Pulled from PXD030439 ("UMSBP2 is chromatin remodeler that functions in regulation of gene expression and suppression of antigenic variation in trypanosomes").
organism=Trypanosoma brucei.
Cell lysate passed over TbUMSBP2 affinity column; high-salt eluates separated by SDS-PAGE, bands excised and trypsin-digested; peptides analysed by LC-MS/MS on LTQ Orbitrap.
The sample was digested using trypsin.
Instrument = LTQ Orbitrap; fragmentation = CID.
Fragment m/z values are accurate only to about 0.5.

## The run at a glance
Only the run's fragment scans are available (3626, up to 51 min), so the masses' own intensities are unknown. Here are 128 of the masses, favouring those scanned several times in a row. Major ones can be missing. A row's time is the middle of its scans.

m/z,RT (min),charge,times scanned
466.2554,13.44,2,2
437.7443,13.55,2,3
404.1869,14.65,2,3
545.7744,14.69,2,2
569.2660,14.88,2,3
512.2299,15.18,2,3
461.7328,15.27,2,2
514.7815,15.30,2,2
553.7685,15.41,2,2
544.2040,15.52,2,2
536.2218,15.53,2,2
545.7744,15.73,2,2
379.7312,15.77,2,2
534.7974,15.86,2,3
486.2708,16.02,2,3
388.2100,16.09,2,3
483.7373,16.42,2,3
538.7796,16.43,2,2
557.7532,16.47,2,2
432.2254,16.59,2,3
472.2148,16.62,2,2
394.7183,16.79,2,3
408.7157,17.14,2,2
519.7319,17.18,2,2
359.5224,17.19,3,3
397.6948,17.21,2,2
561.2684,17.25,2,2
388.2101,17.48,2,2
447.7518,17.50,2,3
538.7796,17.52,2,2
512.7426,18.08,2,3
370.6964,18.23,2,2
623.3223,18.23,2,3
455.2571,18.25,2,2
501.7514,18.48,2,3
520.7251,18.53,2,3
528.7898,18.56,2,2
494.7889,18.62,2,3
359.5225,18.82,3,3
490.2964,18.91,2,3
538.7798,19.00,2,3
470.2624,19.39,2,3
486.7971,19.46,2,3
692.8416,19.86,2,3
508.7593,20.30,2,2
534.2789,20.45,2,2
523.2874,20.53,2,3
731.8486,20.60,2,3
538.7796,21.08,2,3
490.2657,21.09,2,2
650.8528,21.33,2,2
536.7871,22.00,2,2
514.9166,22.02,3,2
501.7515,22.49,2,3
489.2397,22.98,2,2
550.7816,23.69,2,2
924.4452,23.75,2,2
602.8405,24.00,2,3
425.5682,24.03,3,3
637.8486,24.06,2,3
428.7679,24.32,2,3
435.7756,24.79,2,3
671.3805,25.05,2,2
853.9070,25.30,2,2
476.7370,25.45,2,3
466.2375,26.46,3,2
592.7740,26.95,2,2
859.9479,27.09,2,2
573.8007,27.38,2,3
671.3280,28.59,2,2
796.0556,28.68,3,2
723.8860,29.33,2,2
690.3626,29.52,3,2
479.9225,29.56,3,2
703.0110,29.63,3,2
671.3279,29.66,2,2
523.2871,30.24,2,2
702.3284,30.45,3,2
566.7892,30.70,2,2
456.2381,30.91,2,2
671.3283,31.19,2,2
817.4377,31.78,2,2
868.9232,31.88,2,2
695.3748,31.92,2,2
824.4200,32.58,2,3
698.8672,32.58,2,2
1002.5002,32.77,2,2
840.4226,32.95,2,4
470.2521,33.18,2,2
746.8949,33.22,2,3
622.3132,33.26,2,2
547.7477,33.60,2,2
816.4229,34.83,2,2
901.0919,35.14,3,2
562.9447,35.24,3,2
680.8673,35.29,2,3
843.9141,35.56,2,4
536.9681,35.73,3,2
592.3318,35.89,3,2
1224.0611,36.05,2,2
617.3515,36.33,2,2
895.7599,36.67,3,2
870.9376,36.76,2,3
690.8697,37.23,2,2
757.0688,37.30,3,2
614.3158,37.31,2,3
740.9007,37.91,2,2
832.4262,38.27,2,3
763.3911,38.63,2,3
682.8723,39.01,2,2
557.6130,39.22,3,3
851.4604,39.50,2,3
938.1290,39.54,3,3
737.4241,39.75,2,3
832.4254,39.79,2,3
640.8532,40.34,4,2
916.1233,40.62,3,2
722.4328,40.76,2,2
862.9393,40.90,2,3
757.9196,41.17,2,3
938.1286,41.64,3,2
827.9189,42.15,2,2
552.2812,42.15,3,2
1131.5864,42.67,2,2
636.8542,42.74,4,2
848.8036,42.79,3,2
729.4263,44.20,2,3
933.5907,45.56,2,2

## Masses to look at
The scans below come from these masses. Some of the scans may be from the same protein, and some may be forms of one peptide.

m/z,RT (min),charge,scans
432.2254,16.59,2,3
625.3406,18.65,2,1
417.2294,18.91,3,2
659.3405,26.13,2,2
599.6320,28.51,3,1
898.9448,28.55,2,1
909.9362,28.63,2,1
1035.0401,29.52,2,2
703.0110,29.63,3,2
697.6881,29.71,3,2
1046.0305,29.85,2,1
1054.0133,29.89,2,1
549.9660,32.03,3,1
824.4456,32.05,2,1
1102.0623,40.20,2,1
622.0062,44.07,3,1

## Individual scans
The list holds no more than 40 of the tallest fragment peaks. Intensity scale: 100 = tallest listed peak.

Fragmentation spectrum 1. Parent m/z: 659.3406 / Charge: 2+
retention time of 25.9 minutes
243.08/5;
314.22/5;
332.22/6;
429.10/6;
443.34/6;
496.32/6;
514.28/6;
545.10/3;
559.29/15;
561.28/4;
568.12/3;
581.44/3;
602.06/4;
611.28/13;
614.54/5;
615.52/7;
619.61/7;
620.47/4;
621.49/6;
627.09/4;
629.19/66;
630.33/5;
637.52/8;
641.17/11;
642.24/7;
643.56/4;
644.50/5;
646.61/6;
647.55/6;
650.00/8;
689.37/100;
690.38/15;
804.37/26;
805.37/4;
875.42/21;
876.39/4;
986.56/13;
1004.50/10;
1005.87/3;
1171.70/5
Assignment: SILEADPPYNAK - confident, 99%
Ions assigned:
mz,ion
332.22,y_3 +NAK
689.37,y_6 +PPY
804.37,y_7 +D
875.42,y_8 +A
1004.50,y_9 +E
559.29,y_10^2+ +L
443.34,b_4
514.28,b_5 +A
629.19,b_6 +D
986.56,b_9 +PPY
1171.70,b_11 +NA
496.32,b_5-H2O
611.28,b_6-H2O
630.33,b_6 13C
690.38,y_6 13C
876.39,y_8 13C

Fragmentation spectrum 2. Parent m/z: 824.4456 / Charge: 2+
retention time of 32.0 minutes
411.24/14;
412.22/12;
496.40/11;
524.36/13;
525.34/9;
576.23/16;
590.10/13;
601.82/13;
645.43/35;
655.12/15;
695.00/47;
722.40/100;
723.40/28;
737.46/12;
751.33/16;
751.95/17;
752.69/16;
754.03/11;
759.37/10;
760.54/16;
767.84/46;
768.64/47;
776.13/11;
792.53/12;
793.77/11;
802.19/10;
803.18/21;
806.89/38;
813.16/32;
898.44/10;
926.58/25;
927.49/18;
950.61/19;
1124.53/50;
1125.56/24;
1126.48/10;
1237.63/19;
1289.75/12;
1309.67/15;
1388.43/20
Assignment: IPEAIC[Propionamide]DIPEHVIK - probable, 90%
Ions assigned:
mz,ion
496.40,y_4
722.40,y_6 +PE
950.61,y_8 +DI
1124.53,y_9 +C[Propionamide]
1237.63,y_10 +I
655.12,y_11^2+ +A
767.84,y_13^2+ +PE
411.24,b_4
524.36,b_5 +I
813.16,b_7 +C[Propionamide]D
926.58,b_8 +I
1289.75,b_11 +PEH
645.43,b_11^2+
1388.43,b_12 +V
695.00,b_12^2+
751.33,b_13^2+ +I
898.44,a_8
723.40,y_6 13C
927.49,b_8 13C
1125.56,y_9 13C

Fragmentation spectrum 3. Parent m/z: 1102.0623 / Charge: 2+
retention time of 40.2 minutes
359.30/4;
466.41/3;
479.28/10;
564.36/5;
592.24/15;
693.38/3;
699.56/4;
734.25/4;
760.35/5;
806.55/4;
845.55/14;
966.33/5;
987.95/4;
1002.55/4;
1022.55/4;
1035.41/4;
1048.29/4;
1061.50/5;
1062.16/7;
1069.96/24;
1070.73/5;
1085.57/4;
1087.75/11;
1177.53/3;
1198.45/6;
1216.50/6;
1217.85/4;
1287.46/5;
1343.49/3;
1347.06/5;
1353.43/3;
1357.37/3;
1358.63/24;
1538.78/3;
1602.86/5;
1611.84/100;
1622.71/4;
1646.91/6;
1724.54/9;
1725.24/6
Assignment: M[Oxidation]FALLPGVAAEADDNAELALR - probable, 90%
Ions assigned:
mz,ion
359.30,y_3 +ALR
1087.75,y_10
1216.50,y_11 +E
1358.63,y_13 +AA
1611.84,y_16 +PGV
806.55,y_16^2+
479.28,b_4
592.24,b_5 +L
845.55,b_8 +PGV
1602.86,b_16
564.36,a_5

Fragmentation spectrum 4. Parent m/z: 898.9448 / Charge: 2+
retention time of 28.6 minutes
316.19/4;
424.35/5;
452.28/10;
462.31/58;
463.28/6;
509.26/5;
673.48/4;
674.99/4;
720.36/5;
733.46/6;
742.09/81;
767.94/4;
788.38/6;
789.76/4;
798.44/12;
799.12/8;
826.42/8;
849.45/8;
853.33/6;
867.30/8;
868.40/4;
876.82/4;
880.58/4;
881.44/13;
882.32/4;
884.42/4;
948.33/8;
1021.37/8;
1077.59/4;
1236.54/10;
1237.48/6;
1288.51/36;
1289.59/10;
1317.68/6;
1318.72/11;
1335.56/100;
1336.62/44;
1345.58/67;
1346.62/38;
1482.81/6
Assignment: SNIHGPNEC[Carbamidomethyl]LNVPFAK - confident, 99%
Ions assigned:
mz,ion
462.31,y_4
788.38,y_7 +LNV
948.33,y_8 +C[Carbamidomethyl]
1077.59,y_9 +E
1288.51,y_11 +PN
1345.58,y_12 +G
673.48,y_12^2+
1482.81,y_13 +H
742.09,y_13^2+
798.44,y_14^2+ +I
452.28,b_4
509.26,b_5 +G
720.36,b_7 +PN
849.45,b_8 +E
1236.54,b_11 +C[Carbamidomethyl]LN
1335.56,b_12 +V
1317.68,b_12-H2O
1318.72,b_12-NH3
424.35,a_4
463.28,y_4 13C
1237.48,b_11 13C
1289.59,y_11 13C
1336.62,b_12 13C
1346.62,y_12 13C

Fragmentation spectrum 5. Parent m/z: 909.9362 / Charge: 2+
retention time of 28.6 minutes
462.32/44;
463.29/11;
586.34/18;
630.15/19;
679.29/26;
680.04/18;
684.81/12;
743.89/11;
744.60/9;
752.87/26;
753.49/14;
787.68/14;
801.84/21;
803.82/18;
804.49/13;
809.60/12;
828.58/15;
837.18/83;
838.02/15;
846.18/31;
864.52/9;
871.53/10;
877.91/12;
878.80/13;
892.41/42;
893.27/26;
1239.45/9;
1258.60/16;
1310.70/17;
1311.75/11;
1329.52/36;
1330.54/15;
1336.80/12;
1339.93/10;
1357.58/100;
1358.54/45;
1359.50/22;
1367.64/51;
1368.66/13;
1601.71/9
Relative to scan 4, the neutral mass is about 21.98 Da heavier. Recurring here: that scan's y_4. Shifted by that mass: that scan's b_8 to 871.53, b_11 to 1258.60, b_12 to 1357.58, y_11 to 1310.70, y_12 to 1367.64.
Assignment: SNIHGPNEC[Carbamidomethyl]LNVPFAK, carrying a sodium ion in place of a proton (+21.982 Da) at an undetermined site - probable, 90%
Ions assigned:
mz,ion
462.32,y_4
1310.70,y_11
1367.64,y_12 +G
752.87,y_13^2+ +H
809.60,y_14^2+ +I
871.53,b_8
1258.60,b_11 +C[Carbamidomethyl]LN
1357.58,b_12 +V
679.29,b_12^2+
1601.71,b_14 +PF
837.18,b_15^2+ +A
743.89,y_13-H2O^2+
463.29,y_4 13C
1311.75,y_11 13C
1358.54,b_12 13C
1368.66,y_12 13C

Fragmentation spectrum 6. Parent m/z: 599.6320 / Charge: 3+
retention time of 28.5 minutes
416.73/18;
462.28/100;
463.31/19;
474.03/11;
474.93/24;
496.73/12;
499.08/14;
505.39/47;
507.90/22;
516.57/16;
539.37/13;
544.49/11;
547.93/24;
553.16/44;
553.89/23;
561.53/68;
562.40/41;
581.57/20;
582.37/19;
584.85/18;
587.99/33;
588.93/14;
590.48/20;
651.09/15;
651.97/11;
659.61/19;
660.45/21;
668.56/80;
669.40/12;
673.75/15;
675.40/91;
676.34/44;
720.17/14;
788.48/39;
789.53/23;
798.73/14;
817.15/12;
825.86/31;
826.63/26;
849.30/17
The same neutral mass as scan 4, at another charge and at about the same time. Recurring here: scan 4's b_8, y_4, y_7 and y_14^2+.
Assignment: SNIHGPNEC[Carbamidomethyl]LNVPFAK - confident, 99%
Ions assigned:
mz,ion
462.28,y_4
561.53,y_5 +V
675.40,y_6 +N
788.48,y_7 +L
474.93,y_8^2+ +C[Carbamidomethyl]
539.37,y_9^2+ +E
798.73,y_14^2+
849.30,b_8
505.39,b_9^2+ +C[Carbamidomethyl]
668.56,b_12^2+ +LNV
825.86,b_15^2+ +PFA
463.31,y_4 13C
676.34,y_6 13C
789.53,y_7 13C

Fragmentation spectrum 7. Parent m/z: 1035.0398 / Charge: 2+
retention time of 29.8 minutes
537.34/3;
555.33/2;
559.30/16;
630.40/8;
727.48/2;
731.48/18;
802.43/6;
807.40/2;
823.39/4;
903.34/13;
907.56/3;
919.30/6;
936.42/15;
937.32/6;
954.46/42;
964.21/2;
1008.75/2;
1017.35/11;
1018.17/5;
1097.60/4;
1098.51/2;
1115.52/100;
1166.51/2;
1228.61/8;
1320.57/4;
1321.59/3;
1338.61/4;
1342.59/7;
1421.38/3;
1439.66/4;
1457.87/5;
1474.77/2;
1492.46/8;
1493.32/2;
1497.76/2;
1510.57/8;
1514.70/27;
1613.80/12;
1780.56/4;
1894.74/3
Assignment: AALTVVGDNLPDTATAGNVNR - confident, 99%
Ions assigned:
mz,ion
559.30,y_5
630.40,y_6 +A
731.48,y_7 +T
802.43,y_8 +A
903.34,y_9 +T
1115.52,y_11 +PD
1228.61,y_12 +L
1342.59,y_13 +N
1457.87,y_14 +D
1514.70,y_15 +G
1613.80,y_16 +V
907.56,y_18^2+ +TV
964.21,y_19^2+ +L
555.33,b_6
727.48,b_8 +GD
954.46,b_10 +NL
1166.51,b_12 +PD
1338.61,b_14 +TA
1510.57,b_16 +TA
1894.74,b_20
1097.60,y_11-H2O
1497.76,y_15-NH3
537.34,b_6-H2O
823.39,b_9-H2O
936.42,b_10-H2O
1320.57,b_14-H2O
937.32,b_10-H2O 13C

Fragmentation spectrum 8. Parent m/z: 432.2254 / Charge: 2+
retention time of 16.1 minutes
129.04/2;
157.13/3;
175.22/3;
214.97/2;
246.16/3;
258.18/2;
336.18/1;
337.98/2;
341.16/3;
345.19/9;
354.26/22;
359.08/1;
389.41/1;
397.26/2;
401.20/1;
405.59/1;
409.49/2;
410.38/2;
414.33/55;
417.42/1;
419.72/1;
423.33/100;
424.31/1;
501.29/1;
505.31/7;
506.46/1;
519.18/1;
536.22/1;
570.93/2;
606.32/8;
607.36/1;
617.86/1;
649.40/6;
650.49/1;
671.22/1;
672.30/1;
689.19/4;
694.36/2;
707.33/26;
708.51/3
Assignment: GVTTC[Carbamidomethyl]VAR - confident, 99%
Ions assigned:
mz,ion
175.22,y_1 +R
246.16,y_2 +A
345.19,y_3 +V
505.31,y_4 +C[Carbamidomethyl]
606.32,y_5 +T
707.33,y_6 +T
354.26,y_6^2+
258.18,b_3 +GVT
689.19,b_7
341.16,b_4-H2O
423.33,parent-H2O^2+
506.46,y_4 13C
607.36,y_5 13C
708.51,y_6 13C

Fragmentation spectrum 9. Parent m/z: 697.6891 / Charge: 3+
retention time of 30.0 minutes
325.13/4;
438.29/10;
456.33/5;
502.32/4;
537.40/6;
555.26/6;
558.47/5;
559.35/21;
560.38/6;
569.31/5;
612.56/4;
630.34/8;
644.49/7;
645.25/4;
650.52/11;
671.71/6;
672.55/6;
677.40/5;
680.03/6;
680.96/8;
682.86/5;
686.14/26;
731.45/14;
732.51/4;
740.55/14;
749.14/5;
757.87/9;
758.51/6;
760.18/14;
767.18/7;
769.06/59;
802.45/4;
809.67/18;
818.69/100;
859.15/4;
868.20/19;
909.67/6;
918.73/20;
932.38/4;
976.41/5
Relative to scan 7, this peptide measures about 21.98 Da heavier. Recurring here: scan 7's b_6, y_5, y_6 and y_8. Shifted by that mass, divided by the ion's charge: scan 7's b_10 to 976.41, y_18^2+ to 918.73.
Assignment: AALTVVGDNLPDTATAGNVNR + a sodium ion in place of a proton (+21.982 Da) (site open) - probable, 90%
Ions assigned:
mz,ion
502.32,y_4
559.35,y_5 +G
630.34,y_6 +A
802.45,y_8 +AT
558.47,y_11^2+ +PDT
740.55,y_14^2+ +D[Cation:Na]NL
769.06,y_15^2+ +G
818.69,y_16^2+ +V
868.20,y_17^2+ +V
918.73,y_18^2+ +T
456.33,b_5
555.26,b_6 +V
976.41,b_10
680.96,b_14^2+
809.67,y_16-H2O^2+
438.29,b_5-H2O
757.87,b_16-H2O^2+
760.18,y_15-H2O^2+ or y_15-NH3^2+
560.38,y_5 13C

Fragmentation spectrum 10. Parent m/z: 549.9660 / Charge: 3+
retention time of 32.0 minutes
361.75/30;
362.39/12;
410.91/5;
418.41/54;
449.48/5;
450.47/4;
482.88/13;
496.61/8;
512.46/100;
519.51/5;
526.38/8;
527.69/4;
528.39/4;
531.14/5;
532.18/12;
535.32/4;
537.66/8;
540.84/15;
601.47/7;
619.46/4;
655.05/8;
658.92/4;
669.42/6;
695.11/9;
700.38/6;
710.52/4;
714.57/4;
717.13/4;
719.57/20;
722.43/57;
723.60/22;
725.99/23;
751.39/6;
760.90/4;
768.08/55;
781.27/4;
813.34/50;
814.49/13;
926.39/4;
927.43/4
Assignment: no confident match

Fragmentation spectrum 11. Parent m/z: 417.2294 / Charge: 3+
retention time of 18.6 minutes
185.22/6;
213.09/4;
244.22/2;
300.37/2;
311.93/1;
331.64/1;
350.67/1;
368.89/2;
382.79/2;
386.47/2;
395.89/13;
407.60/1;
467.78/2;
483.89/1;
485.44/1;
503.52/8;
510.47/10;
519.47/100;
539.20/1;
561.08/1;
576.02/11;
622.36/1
Assignment: VIAEHFHATPK - confident, 99%
Ions assigned:
mz,ion
519.47,y_9^2+
576.02,y_10^2+ +I
213.09,b_2 +VI
503.52,b_9^2+
510.47,y_9-H2O^2+

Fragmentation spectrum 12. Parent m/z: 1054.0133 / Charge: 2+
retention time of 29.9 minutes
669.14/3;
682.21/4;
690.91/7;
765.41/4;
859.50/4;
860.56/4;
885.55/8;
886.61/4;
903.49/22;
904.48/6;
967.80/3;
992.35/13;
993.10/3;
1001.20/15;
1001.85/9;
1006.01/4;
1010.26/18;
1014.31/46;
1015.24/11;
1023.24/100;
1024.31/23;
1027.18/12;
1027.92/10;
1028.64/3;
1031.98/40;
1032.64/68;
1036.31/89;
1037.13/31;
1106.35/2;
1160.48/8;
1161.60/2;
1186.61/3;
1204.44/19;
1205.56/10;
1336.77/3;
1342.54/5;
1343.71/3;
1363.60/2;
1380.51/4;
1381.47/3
Assignment: none found

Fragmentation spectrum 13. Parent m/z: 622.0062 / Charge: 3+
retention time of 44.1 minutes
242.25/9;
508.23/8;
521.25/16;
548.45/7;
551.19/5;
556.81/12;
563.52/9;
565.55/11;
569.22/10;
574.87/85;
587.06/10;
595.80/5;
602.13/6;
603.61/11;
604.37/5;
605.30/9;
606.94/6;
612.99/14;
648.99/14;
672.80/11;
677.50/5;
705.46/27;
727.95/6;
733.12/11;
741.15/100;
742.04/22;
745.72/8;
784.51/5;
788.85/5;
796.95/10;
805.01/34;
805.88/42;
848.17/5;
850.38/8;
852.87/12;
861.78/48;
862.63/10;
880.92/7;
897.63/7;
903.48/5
Assignment: unidentified

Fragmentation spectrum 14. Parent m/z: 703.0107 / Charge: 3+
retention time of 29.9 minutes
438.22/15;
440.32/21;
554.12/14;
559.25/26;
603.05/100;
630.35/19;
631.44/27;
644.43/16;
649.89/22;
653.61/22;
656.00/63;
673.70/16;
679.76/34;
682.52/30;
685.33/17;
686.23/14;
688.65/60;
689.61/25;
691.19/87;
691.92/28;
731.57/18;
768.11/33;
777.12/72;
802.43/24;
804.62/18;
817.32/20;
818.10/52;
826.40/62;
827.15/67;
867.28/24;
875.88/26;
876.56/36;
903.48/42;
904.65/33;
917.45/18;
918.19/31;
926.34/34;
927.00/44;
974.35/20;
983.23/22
Against scan 7, this peptide measures about 37.95 Da heavier. Shared peaks include scan 7's y_5, y_6, y_7, y_8 and y_9. Shifted by that mass, divided by the ion's charge: that scan's y_18^2+ to 926.34, y_19^2+ to 983.23.
Assignment: AALTVVGDNLPDTATAGNVNR, carrying a calcium ion in place of two protons (+37.947 Da) at an undetermined site - probable, 90%
Ions assigned:
mz,ion
559.25,y_5
630.35,y_6 +A
731.57,y_7 +T
802.43,y_8 +A
903.48,y_9 +T
777.12,y_15^2+
826.40,y_16^2+ +V
875.88,y_17^2+ +V
926.34,y_18^2+ +T
983.23,y_19^2+ +L
603.05,b_12^2+
653.61,b_13^2+ +T
688.65,b_14^2+ +A
438.22,b_5-H2O
644.43,b_13-H2O^2+

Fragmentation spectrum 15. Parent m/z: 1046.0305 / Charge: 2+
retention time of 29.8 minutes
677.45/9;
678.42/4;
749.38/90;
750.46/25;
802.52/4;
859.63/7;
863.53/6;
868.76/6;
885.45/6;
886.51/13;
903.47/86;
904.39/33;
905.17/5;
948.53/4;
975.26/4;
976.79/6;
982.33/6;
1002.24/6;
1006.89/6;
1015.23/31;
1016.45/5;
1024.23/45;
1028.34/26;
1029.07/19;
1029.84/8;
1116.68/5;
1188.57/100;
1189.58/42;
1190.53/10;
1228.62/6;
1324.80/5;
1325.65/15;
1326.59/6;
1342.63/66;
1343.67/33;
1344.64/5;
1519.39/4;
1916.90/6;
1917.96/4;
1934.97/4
Assignment: AALTVVGDNLPDTATAGNVNR and a sodium ion in place of a proton (+21.982 Da), position not fixed by the fragments - possible, 40%
Ions assigned:
mz,ion
802.52,y_8
903.47,y_9 +T
1228.62,y_12 +LPD
1342.63,y_13 +N
975.26,y_19^2+
749.38,b_8
863.53,b_9 +N
1188.57,b_12 +LPD
1916.90,b_20
885.45,y_9-H2O
886.51,y_9-NH3
1324.80,y_13-H2O
1325.65,y_13-NH3
948.53,a_10
750.46,b_8 13C
904.39,y_9 13C
1189.58,b_12 13C
1326.59,y_13-NH3 13C
1343.67,y_13 13C
1917.96,b_20 13C

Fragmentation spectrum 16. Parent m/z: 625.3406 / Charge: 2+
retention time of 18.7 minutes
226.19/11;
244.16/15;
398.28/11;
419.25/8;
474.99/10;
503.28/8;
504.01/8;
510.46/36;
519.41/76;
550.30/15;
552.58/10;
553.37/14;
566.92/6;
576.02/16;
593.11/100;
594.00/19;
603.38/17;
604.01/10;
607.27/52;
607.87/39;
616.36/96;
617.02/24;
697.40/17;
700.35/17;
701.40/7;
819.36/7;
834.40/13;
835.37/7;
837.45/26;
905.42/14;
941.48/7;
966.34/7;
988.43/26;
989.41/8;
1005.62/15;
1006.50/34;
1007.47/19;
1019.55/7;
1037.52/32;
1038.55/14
The same neutral mass as scan 11, in a different charge state and at about the same time. Recurring here: that scan's b_9^2+, y_9^2+ and y_10^2+.
Assignment: VIAEHFHATPK - confident, 99%
Ions assigned:
mz,ion
244.16,y_2 +PK
553.37,y_5 +HAT
700.35,y_6 +F
837.45,y_7 +H
419.25,y_7^2+
966.34,y_8 +E
1037.52,y_9 +A
519.41,y_9^2+
576.02,y_10^2+ +I
550.30,b_5
697.40,b_6 +F
834.40,b_7 +H
905.42,b_8 +A
1006.50,b_9 +T
504.01,b_9^2+
226.19,y_2-H2O
398.28,y_4-H2O
819.36,y_7-H2O
474.99,y_8-H2O^2+
1019.55,y_9-H2O
510.46,y_9-H2O^2+
566.92,y_10-H2O^2+
988.43,b_9-H2O
616.36,parent-H2O^2+
701.40,y_6 13C
835.37,b_7 13C
989.41,b_9-H2O 13C
1007.47,b_9 13C
1038.55,y_9 13C

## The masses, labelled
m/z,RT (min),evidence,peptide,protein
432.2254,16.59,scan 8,GVTTC[Carbamidomethyl]VAR,"Cytosolic nonspecific dipeptidase, putative (Q389B7)"
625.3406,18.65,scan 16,VIAEHFHATPK,"Cytosolic nonspecific dipeptidase, putative (Q389B7)"
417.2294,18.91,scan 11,VIAEHFHATPK,"Cytosolic nonspecific dipeptidase, putative (Q389B7)"
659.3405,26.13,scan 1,SILEADPPYNAK,"Cytosolic nonspecific dipeptidase, putative (Q389B7)"
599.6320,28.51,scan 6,SNIHGPNEC[Carbamidomethyl]LNVPFAK,"Cytosolic nonspecific dipeptidase, putative (Q389B7)"
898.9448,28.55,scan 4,SNIHGPNEC[Carbamidomethyl]LNVPFAK,"Cytosolic nonspecific dipeptidase, putative (Q389B7)"
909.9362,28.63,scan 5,SNIHGPNEC[Carbamidomethyl]LNVPFAK with a sodium ion in place of a proton (+21.982 Da) (unlocalised),"Cytosolic nonspecific dipeptidase, putative (Q389B7)"
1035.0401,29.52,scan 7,AALTVVGDNLPDTATAGNVNR,"Cytosolic nonspecific dipeptidase, putative (Q389B7)"
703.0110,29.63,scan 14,AALTVVGDNLPDTATAGNVNR with a calcium ion in place of two protons (+37.947 Da) (unlocalised),"Cytosolic nonspecific dipeptidase, putative (Q389B7)"
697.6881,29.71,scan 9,"AALTVVGDNLPDTATAGNVNR, carrying a sodium ion in place of a proton (+21.982 Da) at an undetermined site","Cytosolic nonspecific dipeptidase, putative (Q389B7)"
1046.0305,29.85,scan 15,AALTVVGDNLPDTATAGNVNR + a sodium ion in place of a proton (+21.982 Da) (site open) (only a guess),"Cytosolic nonspecific dipeptidase, putative (Q389B7), if the peptide is right"
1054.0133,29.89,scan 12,unknown,-
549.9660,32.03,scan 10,unknown,-
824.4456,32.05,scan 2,IPEAIC[Propionamide]DIPEHVIK,"Cytosolic nonspecific dipeptidase, putative (Q389B7)"
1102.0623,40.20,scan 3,M[Oxidation]FALLPGVAAEADDNAELALR,"Cytosolic nonspecific dipeptidase, putative (Q389B7)"
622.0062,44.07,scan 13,unknown,-

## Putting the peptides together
- Scans 1, 2, 3, 4, 5, 6, 7, 8, 9, 11, 14 and 16: 7 peptides of Cytosolic nonspecific dipeptidase, putative (Tb10.389.1480, Q389B7). These scans cover residues 258-271, 284-304, 309-329, 355-366 and 437-471 of its 475 residues. Scan 15 may belong here too.